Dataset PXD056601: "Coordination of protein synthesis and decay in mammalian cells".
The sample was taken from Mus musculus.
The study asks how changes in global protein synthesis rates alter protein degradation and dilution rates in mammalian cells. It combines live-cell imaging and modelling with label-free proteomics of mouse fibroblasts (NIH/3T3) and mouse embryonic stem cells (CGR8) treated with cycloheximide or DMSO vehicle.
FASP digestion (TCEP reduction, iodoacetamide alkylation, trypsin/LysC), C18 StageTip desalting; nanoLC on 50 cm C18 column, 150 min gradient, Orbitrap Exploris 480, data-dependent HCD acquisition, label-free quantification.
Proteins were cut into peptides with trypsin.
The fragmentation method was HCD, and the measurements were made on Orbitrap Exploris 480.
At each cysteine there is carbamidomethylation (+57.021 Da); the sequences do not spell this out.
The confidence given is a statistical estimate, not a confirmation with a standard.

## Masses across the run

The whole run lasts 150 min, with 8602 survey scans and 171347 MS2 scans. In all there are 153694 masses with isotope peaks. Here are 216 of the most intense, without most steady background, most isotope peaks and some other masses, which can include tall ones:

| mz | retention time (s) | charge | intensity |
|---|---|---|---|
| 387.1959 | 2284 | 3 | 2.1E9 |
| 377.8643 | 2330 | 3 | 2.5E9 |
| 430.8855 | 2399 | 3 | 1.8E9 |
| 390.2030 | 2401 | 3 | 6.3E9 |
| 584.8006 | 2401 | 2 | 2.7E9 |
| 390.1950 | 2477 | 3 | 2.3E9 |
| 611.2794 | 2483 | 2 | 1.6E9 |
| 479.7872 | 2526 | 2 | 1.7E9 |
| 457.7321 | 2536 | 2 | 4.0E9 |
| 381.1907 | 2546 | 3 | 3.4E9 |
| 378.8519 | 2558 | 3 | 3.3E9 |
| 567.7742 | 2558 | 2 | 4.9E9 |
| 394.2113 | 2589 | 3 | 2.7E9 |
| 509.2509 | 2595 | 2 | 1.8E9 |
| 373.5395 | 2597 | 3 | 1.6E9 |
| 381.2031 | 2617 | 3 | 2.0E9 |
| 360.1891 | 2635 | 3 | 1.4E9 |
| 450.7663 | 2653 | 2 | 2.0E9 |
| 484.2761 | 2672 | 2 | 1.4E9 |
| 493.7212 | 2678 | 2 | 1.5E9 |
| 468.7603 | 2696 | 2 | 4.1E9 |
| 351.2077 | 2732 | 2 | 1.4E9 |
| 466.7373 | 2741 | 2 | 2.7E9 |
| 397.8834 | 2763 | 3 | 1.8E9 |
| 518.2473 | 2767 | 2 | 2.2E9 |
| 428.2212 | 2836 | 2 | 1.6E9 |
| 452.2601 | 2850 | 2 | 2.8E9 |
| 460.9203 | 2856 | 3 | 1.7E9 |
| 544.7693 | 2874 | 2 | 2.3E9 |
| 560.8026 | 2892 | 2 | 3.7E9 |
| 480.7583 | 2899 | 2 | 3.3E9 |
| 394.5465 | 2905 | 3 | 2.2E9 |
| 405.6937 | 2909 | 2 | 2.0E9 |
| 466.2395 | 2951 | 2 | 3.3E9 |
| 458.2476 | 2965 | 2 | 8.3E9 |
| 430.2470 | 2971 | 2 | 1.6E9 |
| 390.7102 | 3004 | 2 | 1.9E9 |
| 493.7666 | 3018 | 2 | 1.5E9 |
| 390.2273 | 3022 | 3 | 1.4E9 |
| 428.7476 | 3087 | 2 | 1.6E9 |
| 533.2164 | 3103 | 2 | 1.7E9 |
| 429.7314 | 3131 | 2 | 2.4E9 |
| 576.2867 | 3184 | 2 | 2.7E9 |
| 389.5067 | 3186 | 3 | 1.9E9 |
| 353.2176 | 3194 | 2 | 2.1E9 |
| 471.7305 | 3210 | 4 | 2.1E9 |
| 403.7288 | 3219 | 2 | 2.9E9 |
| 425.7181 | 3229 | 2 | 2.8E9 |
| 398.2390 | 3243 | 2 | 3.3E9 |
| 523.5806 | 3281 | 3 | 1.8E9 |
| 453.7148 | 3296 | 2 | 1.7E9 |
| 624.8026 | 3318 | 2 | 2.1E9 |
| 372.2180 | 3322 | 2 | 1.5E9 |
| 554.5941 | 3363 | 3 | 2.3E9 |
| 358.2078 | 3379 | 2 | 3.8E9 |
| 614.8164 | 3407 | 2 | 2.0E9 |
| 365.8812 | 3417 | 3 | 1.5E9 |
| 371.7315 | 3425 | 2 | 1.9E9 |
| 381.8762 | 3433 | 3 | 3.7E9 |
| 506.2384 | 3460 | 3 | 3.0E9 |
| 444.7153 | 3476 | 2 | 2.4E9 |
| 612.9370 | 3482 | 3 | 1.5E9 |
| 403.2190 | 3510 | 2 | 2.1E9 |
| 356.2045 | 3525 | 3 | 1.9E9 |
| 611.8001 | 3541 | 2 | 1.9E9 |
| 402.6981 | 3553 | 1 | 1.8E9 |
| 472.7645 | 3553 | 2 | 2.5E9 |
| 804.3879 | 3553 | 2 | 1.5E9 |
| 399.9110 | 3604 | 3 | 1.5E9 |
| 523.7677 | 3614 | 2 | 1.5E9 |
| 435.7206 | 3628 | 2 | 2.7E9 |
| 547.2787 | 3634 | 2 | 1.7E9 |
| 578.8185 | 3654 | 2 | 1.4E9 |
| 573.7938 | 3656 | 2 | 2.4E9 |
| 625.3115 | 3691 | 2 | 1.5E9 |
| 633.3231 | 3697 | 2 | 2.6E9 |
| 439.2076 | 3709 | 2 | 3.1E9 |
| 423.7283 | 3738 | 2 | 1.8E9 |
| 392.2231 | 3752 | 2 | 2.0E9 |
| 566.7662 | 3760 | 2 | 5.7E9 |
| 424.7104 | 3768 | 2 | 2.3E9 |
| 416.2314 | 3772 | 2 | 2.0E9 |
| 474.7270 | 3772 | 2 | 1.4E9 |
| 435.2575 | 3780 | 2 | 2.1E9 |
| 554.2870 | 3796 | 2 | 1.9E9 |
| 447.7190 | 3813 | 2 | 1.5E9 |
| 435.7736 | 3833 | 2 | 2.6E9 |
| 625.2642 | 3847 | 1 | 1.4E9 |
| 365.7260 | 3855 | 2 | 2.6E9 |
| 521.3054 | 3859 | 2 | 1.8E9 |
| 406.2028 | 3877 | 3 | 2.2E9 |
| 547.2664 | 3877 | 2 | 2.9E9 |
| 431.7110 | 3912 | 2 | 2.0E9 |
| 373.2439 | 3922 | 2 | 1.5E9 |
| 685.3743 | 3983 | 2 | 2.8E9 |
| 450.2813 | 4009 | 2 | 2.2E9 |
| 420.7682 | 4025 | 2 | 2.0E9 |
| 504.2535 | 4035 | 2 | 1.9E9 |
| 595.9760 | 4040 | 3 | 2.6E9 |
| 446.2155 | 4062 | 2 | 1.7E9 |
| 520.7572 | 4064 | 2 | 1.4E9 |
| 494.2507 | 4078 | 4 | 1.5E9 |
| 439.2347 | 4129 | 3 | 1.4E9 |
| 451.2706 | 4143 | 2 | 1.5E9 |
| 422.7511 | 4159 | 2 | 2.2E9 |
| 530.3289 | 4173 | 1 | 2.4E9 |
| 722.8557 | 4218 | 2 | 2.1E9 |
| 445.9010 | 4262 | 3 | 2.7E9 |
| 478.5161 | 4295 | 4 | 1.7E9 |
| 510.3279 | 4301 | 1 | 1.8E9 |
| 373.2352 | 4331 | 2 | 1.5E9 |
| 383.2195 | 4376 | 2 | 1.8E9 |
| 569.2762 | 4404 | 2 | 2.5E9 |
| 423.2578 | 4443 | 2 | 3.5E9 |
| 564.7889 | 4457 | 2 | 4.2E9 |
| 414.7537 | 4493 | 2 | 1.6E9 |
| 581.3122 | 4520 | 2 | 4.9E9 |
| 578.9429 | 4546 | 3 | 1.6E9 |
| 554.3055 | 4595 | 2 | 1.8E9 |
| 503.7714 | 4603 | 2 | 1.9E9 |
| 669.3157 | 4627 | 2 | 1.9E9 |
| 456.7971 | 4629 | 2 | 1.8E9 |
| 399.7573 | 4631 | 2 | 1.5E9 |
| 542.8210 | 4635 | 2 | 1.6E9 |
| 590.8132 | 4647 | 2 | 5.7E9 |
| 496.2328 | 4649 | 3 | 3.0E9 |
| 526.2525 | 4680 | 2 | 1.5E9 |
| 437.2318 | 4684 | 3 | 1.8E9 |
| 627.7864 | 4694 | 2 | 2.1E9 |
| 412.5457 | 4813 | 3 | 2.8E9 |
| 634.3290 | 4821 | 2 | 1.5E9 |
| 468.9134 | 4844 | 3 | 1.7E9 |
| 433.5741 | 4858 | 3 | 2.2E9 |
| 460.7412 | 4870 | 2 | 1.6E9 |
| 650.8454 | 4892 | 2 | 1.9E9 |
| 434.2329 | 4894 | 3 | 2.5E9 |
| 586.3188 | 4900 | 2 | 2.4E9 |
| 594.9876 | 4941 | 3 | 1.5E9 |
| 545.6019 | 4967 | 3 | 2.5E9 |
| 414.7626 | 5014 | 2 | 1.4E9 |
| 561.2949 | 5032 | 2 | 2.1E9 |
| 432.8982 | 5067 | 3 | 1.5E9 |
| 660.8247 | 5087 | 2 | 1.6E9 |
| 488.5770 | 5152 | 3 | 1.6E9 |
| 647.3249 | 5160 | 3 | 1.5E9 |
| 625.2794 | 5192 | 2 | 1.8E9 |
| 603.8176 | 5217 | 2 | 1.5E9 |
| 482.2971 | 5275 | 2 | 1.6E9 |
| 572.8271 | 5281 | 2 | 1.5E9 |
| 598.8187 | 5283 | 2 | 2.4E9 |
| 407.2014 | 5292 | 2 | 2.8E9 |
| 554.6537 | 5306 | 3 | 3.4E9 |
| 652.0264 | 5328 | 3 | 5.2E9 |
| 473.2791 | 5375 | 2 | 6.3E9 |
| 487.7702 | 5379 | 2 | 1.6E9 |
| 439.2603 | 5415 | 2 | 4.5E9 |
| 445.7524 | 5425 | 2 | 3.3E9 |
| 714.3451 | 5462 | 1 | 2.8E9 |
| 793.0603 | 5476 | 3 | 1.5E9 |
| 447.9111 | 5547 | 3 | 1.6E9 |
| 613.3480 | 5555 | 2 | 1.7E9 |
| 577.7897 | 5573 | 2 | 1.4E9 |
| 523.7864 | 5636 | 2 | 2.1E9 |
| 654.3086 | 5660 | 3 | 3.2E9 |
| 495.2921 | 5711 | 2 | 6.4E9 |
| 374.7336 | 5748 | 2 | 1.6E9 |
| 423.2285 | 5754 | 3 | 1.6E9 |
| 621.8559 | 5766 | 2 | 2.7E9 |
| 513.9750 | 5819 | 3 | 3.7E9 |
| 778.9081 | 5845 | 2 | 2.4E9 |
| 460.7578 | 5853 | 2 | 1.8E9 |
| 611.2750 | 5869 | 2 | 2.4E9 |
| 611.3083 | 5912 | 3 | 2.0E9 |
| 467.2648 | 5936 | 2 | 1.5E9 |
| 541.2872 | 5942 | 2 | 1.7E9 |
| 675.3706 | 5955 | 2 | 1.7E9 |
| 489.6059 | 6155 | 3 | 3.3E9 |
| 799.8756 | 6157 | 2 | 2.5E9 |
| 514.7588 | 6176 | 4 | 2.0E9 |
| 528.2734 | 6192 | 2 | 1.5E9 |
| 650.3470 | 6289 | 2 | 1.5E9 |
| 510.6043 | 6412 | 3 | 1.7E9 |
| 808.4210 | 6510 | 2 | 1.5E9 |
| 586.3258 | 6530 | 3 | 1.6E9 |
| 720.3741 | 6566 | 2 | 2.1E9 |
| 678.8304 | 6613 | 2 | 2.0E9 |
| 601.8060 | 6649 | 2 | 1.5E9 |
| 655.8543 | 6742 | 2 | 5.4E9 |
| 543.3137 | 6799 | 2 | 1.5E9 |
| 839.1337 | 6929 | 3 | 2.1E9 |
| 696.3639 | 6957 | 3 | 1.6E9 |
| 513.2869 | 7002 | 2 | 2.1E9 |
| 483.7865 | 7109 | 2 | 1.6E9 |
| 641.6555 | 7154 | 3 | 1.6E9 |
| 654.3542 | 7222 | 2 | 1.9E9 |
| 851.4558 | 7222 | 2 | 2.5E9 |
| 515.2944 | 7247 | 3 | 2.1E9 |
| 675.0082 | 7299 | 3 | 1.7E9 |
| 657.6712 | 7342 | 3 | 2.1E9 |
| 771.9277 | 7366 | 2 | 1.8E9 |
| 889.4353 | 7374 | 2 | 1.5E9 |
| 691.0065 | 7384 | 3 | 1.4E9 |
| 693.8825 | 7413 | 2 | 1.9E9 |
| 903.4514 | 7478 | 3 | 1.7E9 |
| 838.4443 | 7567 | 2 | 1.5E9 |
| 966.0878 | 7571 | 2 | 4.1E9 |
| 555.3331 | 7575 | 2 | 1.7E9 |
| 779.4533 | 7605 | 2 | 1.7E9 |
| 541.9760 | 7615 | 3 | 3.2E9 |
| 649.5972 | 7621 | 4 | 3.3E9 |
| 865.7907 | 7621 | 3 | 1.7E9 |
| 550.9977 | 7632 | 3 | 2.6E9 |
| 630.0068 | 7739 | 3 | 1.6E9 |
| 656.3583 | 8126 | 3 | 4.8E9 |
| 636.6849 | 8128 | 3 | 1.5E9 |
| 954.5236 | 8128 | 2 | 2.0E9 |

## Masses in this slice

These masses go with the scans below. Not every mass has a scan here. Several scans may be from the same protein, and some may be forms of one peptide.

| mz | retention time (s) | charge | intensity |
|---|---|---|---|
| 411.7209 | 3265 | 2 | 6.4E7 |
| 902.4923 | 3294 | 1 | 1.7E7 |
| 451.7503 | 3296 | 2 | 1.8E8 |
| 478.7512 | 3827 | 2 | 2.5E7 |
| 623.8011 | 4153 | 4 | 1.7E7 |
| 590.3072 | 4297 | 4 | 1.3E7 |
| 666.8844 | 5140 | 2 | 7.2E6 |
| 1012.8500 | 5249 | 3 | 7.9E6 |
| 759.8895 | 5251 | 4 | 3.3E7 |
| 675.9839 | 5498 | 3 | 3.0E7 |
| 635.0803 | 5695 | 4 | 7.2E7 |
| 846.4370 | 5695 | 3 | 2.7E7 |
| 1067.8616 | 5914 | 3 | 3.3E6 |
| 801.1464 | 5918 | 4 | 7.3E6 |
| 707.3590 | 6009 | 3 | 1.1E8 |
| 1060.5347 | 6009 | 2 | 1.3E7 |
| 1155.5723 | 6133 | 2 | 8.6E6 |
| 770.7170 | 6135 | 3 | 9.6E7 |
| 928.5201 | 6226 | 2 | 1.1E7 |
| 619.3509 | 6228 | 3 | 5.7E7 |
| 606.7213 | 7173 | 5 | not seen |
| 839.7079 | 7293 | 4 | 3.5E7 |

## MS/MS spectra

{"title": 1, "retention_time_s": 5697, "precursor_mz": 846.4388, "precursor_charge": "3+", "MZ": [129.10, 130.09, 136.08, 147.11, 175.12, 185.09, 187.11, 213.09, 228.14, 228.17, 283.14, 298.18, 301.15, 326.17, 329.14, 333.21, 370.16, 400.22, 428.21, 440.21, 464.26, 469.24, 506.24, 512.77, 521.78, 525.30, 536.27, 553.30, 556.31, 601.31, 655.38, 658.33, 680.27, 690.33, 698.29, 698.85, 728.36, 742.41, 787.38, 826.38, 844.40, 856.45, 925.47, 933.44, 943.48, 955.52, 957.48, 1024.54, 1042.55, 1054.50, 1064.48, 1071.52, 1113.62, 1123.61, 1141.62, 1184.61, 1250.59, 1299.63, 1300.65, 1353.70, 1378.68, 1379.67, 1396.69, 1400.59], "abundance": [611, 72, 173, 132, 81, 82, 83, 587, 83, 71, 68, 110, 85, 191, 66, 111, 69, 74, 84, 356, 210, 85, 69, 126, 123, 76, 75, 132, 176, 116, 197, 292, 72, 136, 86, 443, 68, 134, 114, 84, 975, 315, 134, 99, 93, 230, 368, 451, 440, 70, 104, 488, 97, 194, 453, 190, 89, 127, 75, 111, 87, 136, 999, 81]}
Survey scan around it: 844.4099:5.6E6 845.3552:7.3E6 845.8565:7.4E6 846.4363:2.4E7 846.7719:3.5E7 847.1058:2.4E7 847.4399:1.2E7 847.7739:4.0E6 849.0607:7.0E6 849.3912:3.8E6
Candidates, best first: {"VKGGVDVSGGVSVPDINLGEGHMSVK": "99%"}
Protein: AHNAK nucleoprotein (Ahnak, E9Q616)
Marked peaks:
y13 1396.69
y8 844.40
y1-H2O 129.10
internal PD 213.09
y10 1071.52
b13 1141.62
b12-H2O 1024.54
y13(2+) 698.85
b12 1042.55
y9 957.48
internal PDIN 440.21
b10 856.45
y6 658.33
b11 955.52
b7 655.38
b13-H2O 1123.61
internal PDI 326.17
y11 1184.61
b6 556.31
y13-NH3 1379.67
y13-NH3(2+) 690.33
b8 742.41
internal PDINL 553.30
y1 147.11
y12 1299.63
b12-H2O(2+) 512.77
b12(2+) 521.78
y5 601.31
y7 787.38
b15 1353.70
y3 333.21
a13 1113.62
y13-H2O 1378.68
internal VSGG 301.15
internal IN 228.14
internal VS 187.11
internal PD-CO 185.09
y10(2+) 536.27
b9(2+) 400.22
y1-NH3 130.09
b2 228.17
y10-NH3 1054.50
internal GGVD 329.14

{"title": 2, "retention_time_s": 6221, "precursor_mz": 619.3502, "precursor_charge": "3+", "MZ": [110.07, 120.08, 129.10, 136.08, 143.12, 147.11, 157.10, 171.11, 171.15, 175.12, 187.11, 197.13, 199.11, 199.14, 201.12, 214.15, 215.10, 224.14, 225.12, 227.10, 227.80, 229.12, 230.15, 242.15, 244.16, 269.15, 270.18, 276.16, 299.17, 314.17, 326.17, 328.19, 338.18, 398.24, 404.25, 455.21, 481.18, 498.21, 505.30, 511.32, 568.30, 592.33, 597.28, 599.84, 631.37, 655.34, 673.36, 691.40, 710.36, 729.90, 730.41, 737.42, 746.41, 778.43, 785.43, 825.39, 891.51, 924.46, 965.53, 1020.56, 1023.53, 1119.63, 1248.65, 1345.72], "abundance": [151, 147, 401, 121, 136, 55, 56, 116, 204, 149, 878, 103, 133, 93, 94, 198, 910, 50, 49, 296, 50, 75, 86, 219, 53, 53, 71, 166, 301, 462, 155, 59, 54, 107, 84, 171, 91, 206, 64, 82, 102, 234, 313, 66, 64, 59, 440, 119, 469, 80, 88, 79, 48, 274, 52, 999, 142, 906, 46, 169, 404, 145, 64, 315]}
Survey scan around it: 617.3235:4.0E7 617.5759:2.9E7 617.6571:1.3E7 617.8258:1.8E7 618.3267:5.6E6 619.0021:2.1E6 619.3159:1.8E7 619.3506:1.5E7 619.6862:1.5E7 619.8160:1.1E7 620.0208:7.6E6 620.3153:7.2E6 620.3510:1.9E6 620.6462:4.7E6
Candidates, best first: {"VGIQLPEVELSVSTKKE": "99%"}
Protein: AHNAK nucleoprotein (Ahnak, E9Q616)
Marked peaks:
y12(2+) 673.36
a2 129.10
y12 1345.72
internal GIQ 299.17
y7 778.43
y5 592.33
internal PEVE 455.21
y9 1020.56
y2 276.16
internal PEV 326.17
y10 1119.63
y8 891.51
y6 691.40
b4 398.24
internal PEVEL 568.30
y3 404.25
b5 511.32
y13(2+) 729.90
b7 737.42
b3 270.18
y11 1248.65
y4 505.30
b2 157.10
y14-NH3(2+) 785.43
b9 965.53
Likely also present: DVVVDLVCYR [z=2] - y1 175.12, b2 215.10, b3 314.17, y2 338.18, y3 498.21, y4 597.28, y5 710.36, y6 825.39, y7 924.46, y8 1023.53

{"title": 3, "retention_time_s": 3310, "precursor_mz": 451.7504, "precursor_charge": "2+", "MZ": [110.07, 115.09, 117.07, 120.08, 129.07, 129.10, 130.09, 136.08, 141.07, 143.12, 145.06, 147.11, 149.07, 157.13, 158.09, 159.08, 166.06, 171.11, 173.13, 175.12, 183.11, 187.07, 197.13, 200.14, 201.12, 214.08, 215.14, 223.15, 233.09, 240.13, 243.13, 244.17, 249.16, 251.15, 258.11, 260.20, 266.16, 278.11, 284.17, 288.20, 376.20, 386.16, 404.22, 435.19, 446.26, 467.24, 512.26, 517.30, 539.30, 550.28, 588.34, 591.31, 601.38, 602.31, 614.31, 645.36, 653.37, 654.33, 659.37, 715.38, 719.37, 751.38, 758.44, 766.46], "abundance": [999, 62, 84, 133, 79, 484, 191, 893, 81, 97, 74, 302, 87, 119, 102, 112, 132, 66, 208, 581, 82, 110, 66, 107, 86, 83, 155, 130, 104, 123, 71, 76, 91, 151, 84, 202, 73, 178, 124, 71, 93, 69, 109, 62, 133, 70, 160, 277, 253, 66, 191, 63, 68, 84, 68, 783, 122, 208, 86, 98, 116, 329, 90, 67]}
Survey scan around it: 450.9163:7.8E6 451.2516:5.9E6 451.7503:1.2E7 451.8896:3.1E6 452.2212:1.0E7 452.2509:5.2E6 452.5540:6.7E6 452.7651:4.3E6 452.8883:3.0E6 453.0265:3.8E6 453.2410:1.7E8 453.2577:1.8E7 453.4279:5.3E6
Candidates, best first: {"GSLGAAGELK": "99%"}
Protein: AHNAK nucleoprotein (Ahnak, E9Q616)
Marked peaks:
y7 645.36
y1-H2O 129.10
y1 147.11
y5 517.30
y2 260.20
y1-NH3 130.09
y6 588.34
y4 446.26
b3-H2O 240.13
y8 758.44
internal AGE 258.11
a2 117.07
b2 145.06

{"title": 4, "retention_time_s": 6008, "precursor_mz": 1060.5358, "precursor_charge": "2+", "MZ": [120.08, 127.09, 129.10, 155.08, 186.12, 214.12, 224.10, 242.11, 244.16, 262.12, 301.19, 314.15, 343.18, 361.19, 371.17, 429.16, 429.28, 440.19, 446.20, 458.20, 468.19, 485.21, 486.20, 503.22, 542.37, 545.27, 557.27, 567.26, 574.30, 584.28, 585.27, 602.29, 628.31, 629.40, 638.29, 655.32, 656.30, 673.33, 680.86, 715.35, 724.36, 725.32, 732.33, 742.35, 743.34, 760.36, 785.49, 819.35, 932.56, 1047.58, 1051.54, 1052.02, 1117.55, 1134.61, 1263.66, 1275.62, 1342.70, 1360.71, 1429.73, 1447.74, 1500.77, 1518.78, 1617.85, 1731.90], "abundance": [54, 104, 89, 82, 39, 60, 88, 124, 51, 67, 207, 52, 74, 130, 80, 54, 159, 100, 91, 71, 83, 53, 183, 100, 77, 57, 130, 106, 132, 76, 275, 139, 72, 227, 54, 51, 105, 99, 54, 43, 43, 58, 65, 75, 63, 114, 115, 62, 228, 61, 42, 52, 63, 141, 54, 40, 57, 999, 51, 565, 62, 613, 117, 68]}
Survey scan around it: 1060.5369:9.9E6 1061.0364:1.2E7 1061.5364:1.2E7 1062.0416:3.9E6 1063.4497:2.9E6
Candidates, best first: {"GPSFNVASPESDFGVSLKGPK": "99%"}
Protein: AHNAK nucleoprotein (Ahnak, E9Q616)
Marked peaks:
y13 1360.71
y15 1518.78
y14 1447.74
b6-NH3 585.27
y6 629.40
y3 301.19
b5-NH3 486.20
y4 429.28
y11 1134.61
b6 602.29
a6 574.30
internal FNV 361.19
b3 242.11
y16 1617.85
y8 785.49
b8 760.36
b7-NH3 656.30
a2 127.09
b5 503.22
b7 673.33
internal PSFN 446.20
y1-H2O 129.10
b3-H2O 224.10
b2 155.08
b4-H2O 371.17
y5 542.37
b6-H2O 584.28
b8-H2O 742.35
y17 1731.90
internal FN 262.12
b8-NH3 743.34
y15-H2O 1500.77
y10 1047.58
a3 214.12
y13-H2O 1342.70
internal PSFNV 545.27
internal PESD 429.16
y12 1263.66
y13(2+) 680.86
imm. F 120.08
b5-H2O 485.21
precursor-NH3(2+) 1052.02
y2 244.16
b7-H2O 655.32
y14-H2O 1429.73
precursor-H2O(2+) 1051.54
internal KG 186.12

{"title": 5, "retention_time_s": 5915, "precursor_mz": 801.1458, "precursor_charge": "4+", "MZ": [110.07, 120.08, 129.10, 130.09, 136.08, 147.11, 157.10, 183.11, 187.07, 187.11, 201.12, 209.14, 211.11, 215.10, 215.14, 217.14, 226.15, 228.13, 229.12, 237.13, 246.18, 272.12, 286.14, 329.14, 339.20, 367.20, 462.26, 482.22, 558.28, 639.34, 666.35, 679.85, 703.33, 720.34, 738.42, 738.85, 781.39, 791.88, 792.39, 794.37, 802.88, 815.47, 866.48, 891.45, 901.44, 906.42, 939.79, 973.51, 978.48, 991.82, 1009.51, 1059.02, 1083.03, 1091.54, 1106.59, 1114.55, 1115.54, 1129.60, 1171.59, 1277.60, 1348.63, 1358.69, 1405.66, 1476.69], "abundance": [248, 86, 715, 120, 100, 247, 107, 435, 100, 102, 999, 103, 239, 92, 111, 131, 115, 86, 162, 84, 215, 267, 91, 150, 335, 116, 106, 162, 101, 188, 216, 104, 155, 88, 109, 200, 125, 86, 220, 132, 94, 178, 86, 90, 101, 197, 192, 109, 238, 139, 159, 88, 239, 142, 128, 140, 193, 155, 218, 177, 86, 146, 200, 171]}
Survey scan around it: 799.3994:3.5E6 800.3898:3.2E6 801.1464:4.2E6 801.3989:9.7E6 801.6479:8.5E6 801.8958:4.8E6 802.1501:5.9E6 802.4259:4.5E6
Candidates, best first: {"EVGVDVNFPKVEANVQAGAGEGKWEESEVK": "99%"}
Protein: AHNAK nucleoprotein (Ahnak, E9Q616)
Marked peaks:
a2 201.12
y1-H2O 129.10
internal GVD 272.12
y1 147.11
b2-H2O 211.11
y22(2+) 1171.59
y2 246.18
y13 1405.66
y14(2+) 738.85
y7 906.42
y26(3+) 939.79
y11 1277.60
y14 1476.69
b5-H2O 482.22
b2 229.12
y13(2+) 703.33
internal DVN 329.14
y9 1091.54
y21-NH3(2+) 1114.55
y28(3+) 991.82
y15-NH3(2+) 794.37
y22(3+) 781.39
y1-NH3 130.09
b4-H2O 367.20
internal PK 226.15
internal VG 157.10
y4 462.26
internal VD-CO 187.11
y25(3+) 901.44
internal GE 187.07
y15(2+) 802.88
internal VD 215.10
b3 286.14
y6 720.34
y20(2+) 1059.02
y12 1348.63
imm. F 120.08
internal VQ 228.13

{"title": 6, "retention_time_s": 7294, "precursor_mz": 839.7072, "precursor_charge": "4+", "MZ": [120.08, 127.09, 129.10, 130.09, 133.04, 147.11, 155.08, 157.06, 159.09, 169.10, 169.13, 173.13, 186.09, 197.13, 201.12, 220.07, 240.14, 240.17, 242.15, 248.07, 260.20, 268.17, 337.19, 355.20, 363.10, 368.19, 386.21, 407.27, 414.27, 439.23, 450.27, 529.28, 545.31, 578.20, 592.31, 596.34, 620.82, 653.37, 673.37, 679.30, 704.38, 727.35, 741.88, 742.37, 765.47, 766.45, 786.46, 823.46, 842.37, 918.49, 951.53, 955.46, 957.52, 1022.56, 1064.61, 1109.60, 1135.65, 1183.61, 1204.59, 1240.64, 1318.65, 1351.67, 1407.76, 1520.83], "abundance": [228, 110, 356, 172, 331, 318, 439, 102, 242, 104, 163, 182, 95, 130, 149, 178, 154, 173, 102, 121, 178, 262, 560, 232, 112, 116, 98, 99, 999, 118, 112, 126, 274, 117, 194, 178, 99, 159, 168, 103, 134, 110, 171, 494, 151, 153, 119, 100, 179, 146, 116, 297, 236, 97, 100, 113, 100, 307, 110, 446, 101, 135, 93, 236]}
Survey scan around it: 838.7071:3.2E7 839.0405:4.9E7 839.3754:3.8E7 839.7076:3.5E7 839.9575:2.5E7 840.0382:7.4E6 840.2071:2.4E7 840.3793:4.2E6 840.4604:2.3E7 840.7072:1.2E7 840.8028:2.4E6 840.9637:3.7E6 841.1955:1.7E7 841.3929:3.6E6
Candidates, best first: {"GSLGAAGELKGPAIGGALPGISIQGPEGNLQMPGIK": "90%"}
Protein: AHNAK nucleoprotein (Ahnak, E9Q616)
Marked peaks:
y4 414.27
y6(2+) 337.19
y12 1240.64
internal GP 155.08
y1-H2O 129.10
y1 147.11
y11 1183.61
y5 545.31
internal LPG 268.17
y9 957.52
b18 1520.83
internal PGIS 355.20
y11(2+) 592.31
internal SL-CO 173.13
y2 260.20
internal PGISIQ 596.34
y1-NH3 130.09
y6 673.37
b3-H2O 240.14
internal SL 201.12
y18(2+) 918.49
y13-NH3 1351.67
b17(2+) 704.38
y7 786.46
b6-H2O 439.23
b5-H2O 368.19
b13 1109.60
internal GP-CO 127.09
internal PA 169.10
internal IQ 242.15
y12(2+) 620.82
b5 386.21
internal QG 186.09
b17 1407.76

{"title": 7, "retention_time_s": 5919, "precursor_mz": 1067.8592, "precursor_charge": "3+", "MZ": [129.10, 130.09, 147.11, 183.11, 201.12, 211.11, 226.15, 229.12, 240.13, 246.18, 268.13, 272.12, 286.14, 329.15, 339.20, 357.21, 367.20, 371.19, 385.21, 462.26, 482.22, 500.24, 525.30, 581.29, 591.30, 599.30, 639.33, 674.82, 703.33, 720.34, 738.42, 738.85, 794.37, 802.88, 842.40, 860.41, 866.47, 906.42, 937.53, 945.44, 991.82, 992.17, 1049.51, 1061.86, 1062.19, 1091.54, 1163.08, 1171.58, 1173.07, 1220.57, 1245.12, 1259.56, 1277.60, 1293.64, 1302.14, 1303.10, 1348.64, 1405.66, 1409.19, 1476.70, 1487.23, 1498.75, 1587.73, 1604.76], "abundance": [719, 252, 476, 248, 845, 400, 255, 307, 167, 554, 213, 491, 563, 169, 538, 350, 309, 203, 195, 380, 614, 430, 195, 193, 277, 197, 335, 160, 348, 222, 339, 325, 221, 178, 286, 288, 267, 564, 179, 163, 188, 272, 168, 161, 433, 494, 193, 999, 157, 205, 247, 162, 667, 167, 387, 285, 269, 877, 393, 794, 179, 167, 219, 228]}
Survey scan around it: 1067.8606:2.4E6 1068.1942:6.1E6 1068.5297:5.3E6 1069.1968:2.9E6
Same neutral mass as scan 5, at another charge and at about the same time. Shared peaks include scan 5's y12, y13, y13(2+), y14, y14(2+), y15(2+), y22(2+) and y28(3+).
Candidates, best first: {"EVGVDVNFPKVEANVQAGAGEGKWEESEVK": "99%"}
Protein: AHNAK nucleoprotein (Ahnak, E9Q616)
Marked peaks:
y22(2+) 1171.58
y13 1405.66
a2 201.12
y14 1476.70
y1-H2O 129.10
y11 1277.60
b5-H2O 482.22
y7 906.42
b3 286.14
y2 246.18
y9 1091.54
internal GVD 272.12
y1 147.11
precursor-NH3(3+) 1062.19
b5 500.24
b2-H2O 211.11
y26(2+) 1409.19
y24(2+) 1302.14
y4 462.26
y3-H2O 357.21
y13(2+) 703.33
y14(2+) 738.85
b4-H2O 367.20
b2 229.12
b8 860.41
b8-H2O 842.40
y5 591.30
y12 1348.64
internal PK 226.15
y1-NH3 130.09
y23(2+) 1245.12
y15 1604.76
y6 720.34
y15-NH3(2+) 794.37
y15-NH3 1587.73
b3-H2O 268.13
y10 1220.57
internal VGVD 371.19
b6 599.30
internal PKVEA 525.30
b4 385.21
b6-H2O 581.29
y22-NH3(2+) 1163.08
y28(3+) 991.82
y28(2+) 1487.23
y15(2+) 802.88
internal DVN 329.15
b14 1498.75
y24-NH3(2+) 1293.64
precursor-H2O(3+) 1061.86
y12(2+) 674.82

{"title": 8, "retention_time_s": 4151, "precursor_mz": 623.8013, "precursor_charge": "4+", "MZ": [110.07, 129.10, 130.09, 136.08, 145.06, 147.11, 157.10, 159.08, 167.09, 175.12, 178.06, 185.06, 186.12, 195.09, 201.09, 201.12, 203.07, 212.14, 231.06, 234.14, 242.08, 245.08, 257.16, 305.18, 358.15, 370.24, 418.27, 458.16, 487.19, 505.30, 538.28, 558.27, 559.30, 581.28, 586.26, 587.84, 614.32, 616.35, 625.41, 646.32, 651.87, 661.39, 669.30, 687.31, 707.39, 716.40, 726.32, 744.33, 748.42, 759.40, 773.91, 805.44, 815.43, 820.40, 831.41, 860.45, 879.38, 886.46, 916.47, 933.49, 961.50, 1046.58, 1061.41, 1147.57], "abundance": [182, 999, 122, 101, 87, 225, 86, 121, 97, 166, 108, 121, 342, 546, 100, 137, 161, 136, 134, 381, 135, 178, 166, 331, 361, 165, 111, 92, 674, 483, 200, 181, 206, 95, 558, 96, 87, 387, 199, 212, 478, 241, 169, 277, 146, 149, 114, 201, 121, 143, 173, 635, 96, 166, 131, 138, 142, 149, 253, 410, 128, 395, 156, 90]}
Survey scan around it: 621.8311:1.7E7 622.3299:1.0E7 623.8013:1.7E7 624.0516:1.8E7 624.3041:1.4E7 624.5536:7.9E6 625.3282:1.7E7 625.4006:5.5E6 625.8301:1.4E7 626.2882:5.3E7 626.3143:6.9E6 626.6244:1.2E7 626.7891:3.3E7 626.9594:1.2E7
Candidates, best first: {"GHYEVTGSDDEAGKLQGSGVSLASK": "99%"}
Protein: AHNAK nucleoprotein (Ahnak, E9Q616)
Marked peaks:
y1-H2O 129.10
b4 487.19
y9 805.44
b5 586.26
b2 195.09
y5 505.30
y14(2+) 651.87
y10 933.49
y11 1046.58
y13(2+) 616.35
y2 234.14
b3 358.15
internal GK 186.12
y3 305.18
b6 687.31
y10-NH3 916.47
y7 661.39
y1 147.11
b7 744.33
imm. H 110.07
a5 558.27
internal DE 245.08
y16(2+) 773.91
b6-H2O 669.30
internal AGK 257.16
internal KLQ 370.24
internal SD 203.07
b10 1061.41
y15(2+) 716.40
y15-H2O(2+) 707.39
y4-NH3(2+) 201.12
internal DD 231.06
precursor(3+) 831.41
y1-NH3 130.09
internal TG 159.08
internal SD-H2O 185.06
y8 748.42
b7-H2O 726.32
y4 418.27
imm. Y 136.08
internal EA 201.09
a2 167.09
y12(2+) 587.84
internal GS 145.06
Likely also present: VGETTIDLENR [z=2] - b2 157.10, y1 175.12, y5 646.32, y6 759.40, y7 860.45, y8 961.50, y10 1147.57

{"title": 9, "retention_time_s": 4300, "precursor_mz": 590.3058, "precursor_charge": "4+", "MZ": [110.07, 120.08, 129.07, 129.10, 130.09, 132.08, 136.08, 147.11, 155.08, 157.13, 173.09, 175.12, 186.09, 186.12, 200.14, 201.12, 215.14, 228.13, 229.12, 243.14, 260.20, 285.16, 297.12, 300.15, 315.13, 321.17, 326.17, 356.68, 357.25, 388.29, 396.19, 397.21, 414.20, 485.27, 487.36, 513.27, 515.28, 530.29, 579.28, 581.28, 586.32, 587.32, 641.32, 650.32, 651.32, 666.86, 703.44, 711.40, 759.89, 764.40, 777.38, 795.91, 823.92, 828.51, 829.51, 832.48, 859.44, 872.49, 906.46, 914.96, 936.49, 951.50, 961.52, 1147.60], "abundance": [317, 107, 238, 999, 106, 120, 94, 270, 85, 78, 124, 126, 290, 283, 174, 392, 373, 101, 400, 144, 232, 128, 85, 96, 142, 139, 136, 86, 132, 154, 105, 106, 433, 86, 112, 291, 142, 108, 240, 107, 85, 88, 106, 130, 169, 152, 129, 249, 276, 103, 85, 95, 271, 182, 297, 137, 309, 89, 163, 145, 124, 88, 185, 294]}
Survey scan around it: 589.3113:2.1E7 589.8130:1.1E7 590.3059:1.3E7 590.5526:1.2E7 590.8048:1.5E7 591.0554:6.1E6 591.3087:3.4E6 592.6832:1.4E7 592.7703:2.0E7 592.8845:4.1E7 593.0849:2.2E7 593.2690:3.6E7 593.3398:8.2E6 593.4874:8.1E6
Candidates, best first: {"VEANVQAGAGEGKWEESEVKLK": "99%"}
Protein: AHNAK nucleoprotein (Ahnak, E9Q616)
Marked peaks:
y1-H2O 129.10
b4 414.20
b2 229.12
a2 201.12
y16(2+) 859.44
y9 1147.60
b5 513.27
internal GAG 186.09
y13(2+) 759.89
y15(2+) 823.92
y1 147.11
y2 260.20
y8 961.52
y3 388.29
y11(2+) 666.86
y17-NH3(2+) 914.96
internal EAN 315.13
y7 832.48
y6 703.44
internal ANV 285.16
y4 487.36
b6 641.32
y1-NH3 130.09
b4-H2O 396.19
b3 300.15
a5 485.27
internal EAN-H2O 297.12

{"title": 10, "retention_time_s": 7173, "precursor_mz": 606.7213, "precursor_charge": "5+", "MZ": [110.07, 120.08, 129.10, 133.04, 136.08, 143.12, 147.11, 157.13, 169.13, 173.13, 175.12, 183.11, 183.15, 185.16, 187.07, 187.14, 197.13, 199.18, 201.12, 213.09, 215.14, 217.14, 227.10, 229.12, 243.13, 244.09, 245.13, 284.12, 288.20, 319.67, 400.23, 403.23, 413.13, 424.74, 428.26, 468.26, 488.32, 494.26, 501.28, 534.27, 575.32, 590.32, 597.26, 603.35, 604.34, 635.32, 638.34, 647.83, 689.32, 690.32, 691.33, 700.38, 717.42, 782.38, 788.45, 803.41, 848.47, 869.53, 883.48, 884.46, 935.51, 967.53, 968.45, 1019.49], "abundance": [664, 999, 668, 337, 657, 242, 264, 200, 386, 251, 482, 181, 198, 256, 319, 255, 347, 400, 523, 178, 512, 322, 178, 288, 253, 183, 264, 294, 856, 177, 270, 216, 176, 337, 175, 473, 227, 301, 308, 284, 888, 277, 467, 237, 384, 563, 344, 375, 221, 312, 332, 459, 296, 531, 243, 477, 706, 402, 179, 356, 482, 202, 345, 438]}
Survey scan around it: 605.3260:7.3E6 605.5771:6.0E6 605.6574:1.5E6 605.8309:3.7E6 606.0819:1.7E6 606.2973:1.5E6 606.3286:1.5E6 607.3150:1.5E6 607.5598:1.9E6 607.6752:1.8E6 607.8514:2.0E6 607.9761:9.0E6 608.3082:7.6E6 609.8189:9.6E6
Candidates, best first: no confident match
A peptide near this m/z would explain some peaks: KGLEFPMTDLDMLSPIHTPQR [z=4] - y1 175.12, y3 400.23, y4 501.28, b5 575.32, y5 638.34, b7 803.41, y7 848.47, y8 935.51, b9 1019.49

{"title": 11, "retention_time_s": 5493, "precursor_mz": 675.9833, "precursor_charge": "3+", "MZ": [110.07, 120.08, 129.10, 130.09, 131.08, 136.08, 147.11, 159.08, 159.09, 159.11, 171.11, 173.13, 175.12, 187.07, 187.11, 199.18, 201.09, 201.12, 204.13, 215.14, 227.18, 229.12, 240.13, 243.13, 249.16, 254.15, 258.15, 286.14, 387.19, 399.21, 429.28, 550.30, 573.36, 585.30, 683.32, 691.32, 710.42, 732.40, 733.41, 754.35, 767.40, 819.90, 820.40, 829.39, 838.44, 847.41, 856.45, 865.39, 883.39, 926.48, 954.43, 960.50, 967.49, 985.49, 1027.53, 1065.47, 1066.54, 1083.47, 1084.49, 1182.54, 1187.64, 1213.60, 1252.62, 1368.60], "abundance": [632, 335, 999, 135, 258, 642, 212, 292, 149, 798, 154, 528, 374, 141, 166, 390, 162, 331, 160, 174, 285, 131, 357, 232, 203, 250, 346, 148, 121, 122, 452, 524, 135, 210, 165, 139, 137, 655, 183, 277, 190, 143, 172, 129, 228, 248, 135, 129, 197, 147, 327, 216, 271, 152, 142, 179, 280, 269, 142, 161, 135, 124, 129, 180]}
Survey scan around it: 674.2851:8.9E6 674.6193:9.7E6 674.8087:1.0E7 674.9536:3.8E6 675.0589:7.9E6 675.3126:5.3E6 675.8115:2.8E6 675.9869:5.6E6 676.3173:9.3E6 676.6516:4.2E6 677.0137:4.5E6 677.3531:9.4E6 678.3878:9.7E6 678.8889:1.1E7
Candidates, best first: {"ASLGSLEGEVEAEASS(ph)PKGK": "85%", "ASLGSLEGEVEAEAS(ph)SPKGK": "15%"}
The doubt is over which residue is modified.
Protein: AHNAK nucleoprotein (Ahnak, E9Q616)
Marked peaks, assuming the first:
y1-H2O 129.10
y4 429.28
internal SLG-H2O 240.13
internal SLG 258.15
y9 954.43
b2 159.08
y7 754.35
y10 1083.47
a2 131.08
b3-H2O 254.15
y1 147.11
y8 883.39
y13 1368.60
y10-H2O 1065.47
y2-NH3 187.11
y6 683.32
y11 1182.54
y2 204.13
y10-H3PO4 985.49
internal GEV 286.14
y1-NH3 130.09
y9-H3PO4 856.45
y12-H3PO4 1213.60
internal GSLE 387.19

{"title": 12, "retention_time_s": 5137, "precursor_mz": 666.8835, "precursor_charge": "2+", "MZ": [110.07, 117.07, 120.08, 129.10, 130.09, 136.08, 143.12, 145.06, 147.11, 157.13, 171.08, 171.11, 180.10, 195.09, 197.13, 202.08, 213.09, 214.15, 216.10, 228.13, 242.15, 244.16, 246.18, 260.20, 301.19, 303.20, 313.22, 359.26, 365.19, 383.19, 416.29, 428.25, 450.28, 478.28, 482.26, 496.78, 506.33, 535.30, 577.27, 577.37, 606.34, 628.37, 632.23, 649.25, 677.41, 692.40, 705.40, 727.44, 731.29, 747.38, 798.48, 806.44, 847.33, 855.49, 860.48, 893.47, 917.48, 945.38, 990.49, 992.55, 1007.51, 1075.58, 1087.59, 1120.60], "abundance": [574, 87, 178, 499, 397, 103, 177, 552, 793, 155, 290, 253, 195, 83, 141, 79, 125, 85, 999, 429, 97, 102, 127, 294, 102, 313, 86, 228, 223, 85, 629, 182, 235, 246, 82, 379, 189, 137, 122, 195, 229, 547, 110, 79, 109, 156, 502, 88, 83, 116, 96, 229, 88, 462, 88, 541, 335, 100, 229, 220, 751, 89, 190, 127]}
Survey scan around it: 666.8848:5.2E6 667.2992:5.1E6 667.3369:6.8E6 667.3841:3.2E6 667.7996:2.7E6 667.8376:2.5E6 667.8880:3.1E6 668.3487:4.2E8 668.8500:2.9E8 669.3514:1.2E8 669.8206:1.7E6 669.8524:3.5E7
Candidates, best first: {"GLGLHGAVPDIGVK": "99%"}
Protein: AHNAK nucleoprotein (Ahnak, E9Q616)
Marked peaks:
y1 147.11
y4 416.29
imm. H 110.07
y6 628.37
b8 705.40
y1-H2O 129.10
y9 855.49
b3 228.13
y1-NH3 130.09
y10(2+) 496.78
b10 917.48
y3 303.20
b2 171.11
b5 478.28
a5 450.28
b7 606.34
internal GLHG 365.19
y10 992.55
b12 1087.59
y9(2+) 428.25
a2 143.12
internal VP 197.13
b6 535.30
y2 246.18
internal PD 213.09
a8 677.41
y7 727.44
internal AVPD 383.19
internal HG 195.09
internal PDIGV 482.26

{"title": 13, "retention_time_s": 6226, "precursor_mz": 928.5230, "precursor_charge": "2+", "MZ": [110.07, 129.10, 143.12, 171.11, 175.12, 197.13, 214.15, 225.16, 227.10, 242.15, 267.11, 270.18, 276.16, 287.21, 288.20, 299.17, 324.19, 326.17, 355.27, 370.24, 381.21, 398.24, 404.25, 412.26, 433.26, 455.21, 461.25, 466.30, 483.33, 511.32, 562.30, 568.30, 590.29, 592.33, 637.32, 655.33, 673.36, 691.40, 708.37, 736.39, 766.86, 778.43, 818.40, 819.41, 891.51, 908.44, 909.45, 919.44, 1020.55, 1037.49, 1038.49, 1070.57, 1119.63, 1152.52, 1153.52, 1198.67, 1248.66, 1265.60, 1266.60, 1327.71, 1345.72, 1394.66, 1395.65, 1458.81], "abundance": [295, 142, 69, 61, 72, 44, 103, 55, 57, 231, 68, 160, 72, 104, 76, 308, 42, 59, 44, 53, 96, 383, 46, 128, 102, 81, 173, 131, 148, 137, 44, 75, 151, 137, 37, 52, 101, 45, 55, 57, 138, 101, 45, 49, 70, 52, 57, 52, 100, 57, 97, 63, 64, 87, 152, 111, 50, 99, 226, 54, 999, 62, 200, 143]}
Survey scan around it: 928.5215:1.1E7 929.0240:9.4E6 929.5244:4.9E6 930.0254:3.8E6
Same neutral mass as scan 2, in a different charge state and at about the same time. Shared peaks include scan 2's y6, y7, y8, y9, y10, y11, y12 and y12(2+).
Candidates, best first: {"VGIQLPEVELSVSTKKE": "99%"}
Protein: AHNAK nucleoprotein (Ahnak, E9Q616)
Marked peaks:
y12 1345.72
b4 398.24
internal GIQ 299.17
b3 270.18
a5 483.33
y13 1458.81
a2 129.10
b5 511.32
y5 592.33
internal GIQL 412.26
y7 778.43
y12(2+) 673.36
y9 1020.55
b4-NH3 381.21
internal PEVE 455.21
internal PEVEL 568.30
y2 276.16
y8 891.51
y10 1119.63
internal PEV 326.17
y12-H2O 1327.71
a4 370.24
internal PEVELS 655.33
y11 1248.66
y3 404.25
y6 691.40

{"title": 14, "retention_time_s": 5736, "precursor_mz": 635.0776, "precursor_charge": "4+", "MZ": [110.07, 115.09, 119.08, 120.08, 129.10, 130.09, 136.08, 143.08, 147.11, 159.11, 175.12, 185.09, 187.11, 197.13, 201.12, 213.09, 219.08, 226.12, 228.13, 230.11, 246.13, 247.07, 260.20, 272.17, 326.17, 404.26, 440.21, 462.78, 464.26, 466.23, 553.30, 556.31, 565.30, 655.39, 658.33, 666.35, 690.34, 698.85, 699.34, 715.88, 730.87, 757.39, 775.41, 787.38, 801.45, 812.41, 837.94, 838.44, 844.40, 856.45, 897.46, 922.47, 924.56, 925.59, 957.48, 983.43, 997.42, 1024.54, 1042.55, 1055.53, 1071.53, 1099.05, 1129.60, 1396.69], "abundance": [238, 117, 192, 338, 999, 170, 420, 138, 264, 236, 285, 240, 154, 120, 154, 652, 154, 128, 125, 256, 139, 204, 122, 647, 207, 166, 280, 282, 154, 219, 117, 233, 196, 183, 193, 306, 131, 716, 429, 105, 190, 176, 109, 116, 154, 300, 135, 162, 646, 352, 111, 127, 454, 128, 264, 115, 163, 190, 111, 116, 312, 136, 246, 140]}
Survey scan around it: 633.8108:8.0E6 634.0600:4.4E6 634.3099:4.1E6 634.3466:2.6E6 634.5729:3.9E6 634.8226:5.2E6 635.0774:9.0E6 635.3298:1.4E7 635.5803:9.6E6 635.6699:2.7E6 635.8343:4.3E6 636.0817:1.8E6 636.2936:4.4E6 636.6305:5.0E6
The same neutral mass as scan 1, in a different charge state. Recurring here: scan 1's y1, y6, y7, y8, y9, y10, y13 and y13(2+).
Candidates, best first: {"VKGGVDVSGGVSVPDINLGEGHMSVK": "90%"}
Protein: AHNAK nucleoprotein (Ahnak, E9Q616)
Marked peaks:
y1-H2O 129.10
y13(2+) 698.85
y8 844.40
b10 856.45
y10 1071.53
internal PDIN 440.21
y9 957.48
y1 147.11
imm. H 110.07
b6 556.31
y13(3+) 466.23
internal PDI 326.17
y6 658.33
b12-H2O 1024.54
y1-NH3 130.09
b10-H2O 838.44
y4 464.26
y13 1396.69
y13-NH3(2+) 690.34
internal PDINL 553.30
y7 787.38
b12 1042.55

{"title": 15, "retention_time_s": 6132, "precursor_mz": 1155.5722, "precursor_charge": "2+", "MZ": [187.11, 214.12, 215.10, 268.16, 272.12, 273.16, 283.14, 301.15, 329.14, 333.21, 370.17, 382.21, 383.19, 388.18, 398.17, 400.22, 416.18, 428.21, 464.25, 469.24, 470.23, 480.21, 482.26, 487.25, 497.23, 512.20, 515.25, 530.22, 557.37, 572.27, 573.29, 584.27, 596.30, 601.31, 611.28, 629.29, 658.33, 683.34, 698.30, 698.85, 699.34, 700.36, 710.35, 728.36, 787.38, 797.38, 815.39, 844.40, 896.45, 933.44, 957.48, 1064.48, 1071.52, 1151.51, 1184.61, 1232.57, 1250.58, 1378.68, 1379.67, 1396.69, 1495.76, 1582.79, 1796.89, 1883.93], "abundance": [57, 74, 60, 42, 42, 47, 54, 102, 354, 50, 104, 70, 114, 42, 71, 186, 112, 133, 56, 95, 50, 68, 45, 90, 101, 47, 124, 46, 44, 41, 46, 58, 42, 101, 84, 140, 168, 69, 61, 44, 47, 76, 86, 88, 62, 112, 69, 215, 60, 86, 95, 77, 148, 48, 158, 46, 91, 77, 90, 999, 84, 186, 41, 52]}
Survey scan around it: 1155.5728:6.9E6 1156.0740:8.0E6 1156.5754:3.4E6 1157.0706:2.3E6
Compared with scan 14, this peptide measures about 227.15 Da lighter. Shared peaks include scan 14's y4, y6, y7, y8, y9, y10, y13 and y13(2+). Shifted by that mass: scan 14's b10 to 629.29 (b8 here), b12 to 815.39 (b10 here).
Candidates, best first: {"GGVDVSGGVSVPDINLGEGHMSVK": "99%"}
Protein: AHNAK nucleoprotein (Ahnak, E9Q616)
Marked peaks:
y13 1396.69
b4 329.14
y8 844.40
y15 1582.79
a5 400.22
y6 658.33
y11 1184.61
y10 1071.52
b8 629.29
b5 428.21
b6 515.25
b10-H2O 797.38
a4 301.15
y5 601.31
b6-H2O 497.23
y9 957.48
y13-NH3 1379.67
a6 487.25
b9 728.36
b9-H2O 710.35
y14 1495.76
b8-H2O 611.28
y13-H2O 1378.68
a9 700.36
b3 214.12
b10 815.39
y7 787.38
internal VD 215.10
b11-H2O 896.45
internal VS 187.11
y4 464.25
y3 333.21
y13(2+) 13C 699.34
y13(2+) 698.85
internal GVD 272.12
b7 572.27

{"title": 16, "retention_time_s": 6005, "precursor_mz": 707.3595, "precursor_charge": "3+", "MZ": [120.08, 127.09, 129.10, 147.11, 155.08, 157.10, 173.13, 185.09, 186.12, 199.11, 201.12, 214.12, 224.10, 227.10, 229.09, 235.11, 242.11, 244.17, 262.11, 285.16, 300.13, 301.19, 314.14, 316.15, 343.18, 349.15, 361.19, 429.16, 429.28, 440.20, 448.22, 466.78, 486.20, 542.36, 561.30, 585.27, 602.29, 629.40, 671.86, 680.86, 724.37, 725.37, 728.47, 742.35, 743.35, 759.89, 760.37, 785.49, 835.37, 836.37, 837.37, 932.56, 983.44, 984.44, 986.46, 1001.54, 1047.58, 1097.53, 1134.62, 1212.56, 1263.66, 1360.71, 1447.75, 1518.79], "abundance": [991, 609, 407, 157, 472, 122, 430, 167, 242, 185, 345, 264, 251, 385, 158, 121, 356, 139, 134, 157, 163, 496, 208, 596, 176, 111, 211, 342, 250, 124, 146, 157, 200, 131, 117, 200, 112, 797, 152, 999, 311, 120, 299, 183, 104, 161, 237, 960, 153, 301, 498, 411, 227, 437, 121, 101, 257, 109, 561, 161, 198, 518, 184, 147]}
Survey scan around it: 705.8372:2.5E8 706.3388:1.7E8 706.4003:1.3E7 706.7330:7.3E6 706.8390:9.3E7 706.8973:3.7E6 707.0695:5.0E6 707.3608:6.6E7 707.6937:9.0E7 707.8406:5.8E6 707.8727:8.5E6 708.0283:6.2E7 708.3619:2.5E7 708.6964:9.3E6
Same neutral mass as scan 4, at another charge and at about the same time. Recurring here: scan 4's y8, y10, y11, y12, y13, y13(2+), y14 and y15.
Candidates, best first: {"GPSFNVASPESDFGVSLKGPK": "99%"}
Protein: AHNAK nucleoprotein (Ahnak, E9Q616)
Marked peaks:
y13(2+) 680.86
imm. F 120.08
y8 785.49
y6 629.40
a2 127.09
y11 1134.62
y13 1360.71
y3 301.19
b2 155.08
internal SL-CO 173.13
y9 932.56
y1-H2O 129.10
internal PE 227.10
b3 242.11
internal SL 201.12
internal PESD 429.16
y14(2+) 724.37
y7 728.47
a3 214.12
y10 1047.58
b3-H2O 224.10
y4 429.28
internal KG 186.12
b8 760.37
internal FNV 361.19
internal SPE 314.14
b6-NH3 585.27
b5-NH3 486.20
y12 1263.66
internal PE-CO 199.11
y14 1447.75
b8-H2O 742.35
internal PS 185.09
y15(2+) 759.89
internal NVA 285.16
y1 147.11
y9(2+) 466.78
y13-H2O(2+) 671.86
y15 1518.79
internal SFNV 448.22
y2 244.17
y5 542.36
internal GV 157.10
internal SF 235.11
b10 986.46
b6 602.29
internal SFN 349.15

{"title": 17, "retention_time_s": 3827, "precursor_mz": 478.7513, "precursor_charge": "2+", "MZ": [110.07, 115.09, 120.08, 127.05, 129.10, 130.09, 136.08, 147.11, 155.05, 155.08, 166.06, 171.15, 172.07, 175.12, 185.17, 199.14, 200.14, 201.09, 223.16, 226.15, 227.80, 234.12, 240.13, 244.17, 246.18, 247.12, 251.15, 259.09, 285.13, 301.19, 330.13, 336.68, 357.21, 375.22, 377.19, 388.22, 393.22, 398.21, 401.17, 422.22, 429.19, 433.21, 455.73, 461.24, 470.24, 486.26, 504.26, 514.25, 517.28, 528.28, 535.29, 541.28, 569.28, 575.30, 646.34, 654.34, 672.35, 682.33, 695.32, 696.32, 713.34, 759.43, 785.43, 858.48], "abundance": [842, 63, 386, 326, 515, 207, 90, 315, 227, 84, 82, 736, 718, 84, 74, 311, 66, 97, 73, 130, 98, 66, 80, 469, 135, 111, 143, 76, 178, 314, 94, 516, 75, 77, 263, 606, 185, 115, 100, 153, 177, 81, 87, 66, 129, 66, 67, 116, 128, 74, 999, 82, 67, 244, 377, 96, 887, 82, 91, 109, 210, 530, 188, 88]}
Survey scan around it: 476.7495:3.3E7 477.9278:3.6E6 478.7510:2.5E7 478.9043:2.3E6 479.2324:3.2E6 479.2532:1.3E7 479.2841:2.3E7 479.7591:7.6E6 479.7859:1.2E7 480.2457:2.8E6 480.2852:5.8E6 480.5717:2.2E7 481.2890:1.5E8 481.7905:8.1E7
Candidates, best first: {"GNLHFSGPK": "99%"}
Protein: AHNAK nucleoprotein (Ahnak, E9Q616)
Marked peaks:
y5 535.29
y6 672.35
imm. H 110.07
b2 172.07
y4 388.22
y6(2+) 336.68
y1-H2O 129.10
y2 244.17
imm. F 120.08
y1 147.11
y3 301.19
b2-NH3 155.05
b7 713.34
y1-NH3 130.09
y7 785.43
y7(2+) 393.22
internal HF 285.13
internal HFSG 429.19
b4 422.22
internal LH 251.15
y2-H2O 226.15
precursor-NH3(2+) 470.24
y5-H2O 517.28
b7-NH3 696.32
y6-H2O 654.34
b7-H2O 695.32
internal GP 155.08
a5 541.28
internal LH-CO 223.16
b5 569.28

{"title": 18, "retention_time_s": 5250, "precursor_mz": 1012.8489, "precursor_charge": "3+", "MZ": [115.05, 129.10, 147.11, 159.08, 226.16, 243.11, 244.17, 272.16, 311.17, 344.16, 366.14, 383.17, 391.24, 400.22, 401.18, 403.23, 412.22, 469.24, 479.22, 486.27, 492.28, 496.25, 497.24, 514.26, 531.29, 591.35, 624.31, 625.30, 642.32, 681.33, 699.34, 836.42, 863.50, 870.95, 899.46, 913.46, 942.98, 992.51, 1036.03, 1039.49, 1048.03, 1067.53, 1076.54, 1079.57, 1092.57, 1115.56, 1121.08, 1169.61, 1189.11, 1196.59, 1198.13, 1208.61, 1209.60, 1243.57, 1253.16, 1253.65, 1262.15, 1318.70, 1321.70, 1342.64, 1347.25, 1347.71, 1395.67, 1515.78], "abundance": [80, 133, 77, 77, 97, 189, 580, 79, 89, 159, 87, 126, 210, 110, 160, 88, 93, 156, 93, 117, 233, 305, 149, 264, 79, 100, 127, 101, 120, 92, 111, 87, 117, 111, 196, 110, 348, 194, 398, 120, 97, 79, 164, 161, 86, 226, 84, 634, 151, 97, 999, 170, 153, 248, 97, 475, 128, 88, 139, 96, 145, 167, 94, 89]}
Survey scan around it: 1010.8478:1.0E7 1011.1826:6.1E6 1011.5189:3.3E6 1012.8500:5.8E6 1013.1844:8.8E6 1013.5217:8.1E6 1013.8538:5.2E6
Candidates, best first: {"GGQTGLQGPGLSVSGPQGHLESESGKVTFPK": "99%"}
Protein: AHNAK nucleoprotein (Ahnak, E9Q616)
Marked peaks:
y24(2+) 1198.13
y23(2+) 1169.61
y2 244.17
y25-NH3(2+) 1253.65
y20(2+) 1036.03
y18(2+) 942.98
b6-H2O 496.25
b6 514.26
y4 492.28
y3 391.24
y17(2+) 899.46
y19(2+) 992.51
b3 243.11
y11 1208.61
y10 1079.57
b5 401.18
b4 344.16
y24-H2O(2+) 1189.11
b6-NH3 497.24
y12 1321.70
y1-H2O 129.10
y25(2+) 1262.15
b7-H2O 624.31
b5-H2O 383.17
b7 642.32
a6 486.27
y8 863.50
y16(2+) 870.95
b8 699.34
internal QTGL 400.22
b7-NH3 625.30
y5 591.35
y25-H2O(2+) 1253.16
y2-H2O 226.16
b8-H2O 681.33
y14 1515.78
y26(2+) 1318.70
y21(2+) 1092.57
y22(2+) 1121.08
b2 115.05
y10-H2O(2+) 531.29
internal TGL 272.16
internal TG 159.08
y1 147.11

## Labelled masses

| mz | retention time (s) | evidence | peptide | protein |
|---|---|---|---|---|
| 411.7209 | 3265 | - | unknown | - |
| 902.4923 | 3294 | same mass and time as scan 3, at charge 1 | GSLGAAGELK | Ahnak |
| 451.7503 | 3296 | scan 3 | GSLGAAGELK | Ahnak |
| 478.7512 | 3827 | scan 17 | GNLHFSGPK | Ahnak |
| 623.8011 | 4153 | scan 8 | GHYEVTGSDDEAGKLQGSGVSLASK | Ahnak |
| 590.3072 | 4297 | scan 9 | VEANVQAGAGEGKWEESEVKLK | Ahnak |
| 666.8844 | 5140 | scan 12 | GLGLHGAVPDIGVK | Ahnak |
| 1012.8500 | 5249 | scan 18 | GGQTGLQGPGLSVSGPQGHLESESGKVTFPK | Ahnak |
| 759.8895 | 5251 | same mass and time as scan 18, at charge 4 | GGQTGLQGPGLSVSGPQGHLESESGKVTFPK | Ahnak |
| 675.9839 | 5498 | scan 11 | ASLGSLEGEVEAEASS(ph)PKGK (site uncertain) | Ahnak |
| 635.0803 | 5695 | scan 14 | VKGGVDVSGGVSVPDINLGEGHMSVK | Ahnak |
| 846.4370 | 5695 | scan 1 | VKGGVDVSGGVSVPDINLGEGHMSVK | Ahnak |
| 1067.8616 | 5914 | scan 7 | EVGVDVNFPKVEANVQAGAGEGKWEESEVK | Ahnak |
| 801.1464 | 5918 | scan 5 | EVGVDVNFPKVEANVQAGAGEGKWEESEVK | Ahnak |
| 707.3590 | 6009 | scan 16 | GPSFNVASPESDFGVSLKGPK | Ahnak |
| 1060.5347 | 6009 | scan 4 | GPSFNVASPESDFGVSLKGPK | Ahnak |
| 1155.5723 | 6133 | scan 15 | GGVDVSGGVSVPDINLGEGHMSVK | Ahnak |
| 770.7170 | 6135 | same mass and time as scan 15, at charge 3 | GGVDVSGGVSVPDINLGEGHMSVK | Ahnak |
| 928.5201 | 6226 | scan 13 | VGIQLPEVELSVSTKKE | Ahnak |
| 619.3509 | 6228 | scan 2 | VGIQLPEVELSVSTKKE | Ahnak |
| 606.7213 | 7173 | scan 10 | unknown | - |
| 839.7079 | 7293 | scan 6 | GSLGAAGELKGPAIGGALPGISIQGPEGNLQMPGIK | Ahnak |

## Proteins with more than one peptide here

- Scans 1, 2, 3, 4, 5, 6, 7, 8, 9, 11, 12, 13, 14, 15, 16, 17 and 18: 13 peptides of AHNAK nucleoprotein (Ahnak, E9Q616). These scans cover residues 5243-5278, 5304-5364, 5388-5396, 5403-5433, 5450-5481, 5521-5540, 5600-5624 and 5640-5656 of its 5656 residues.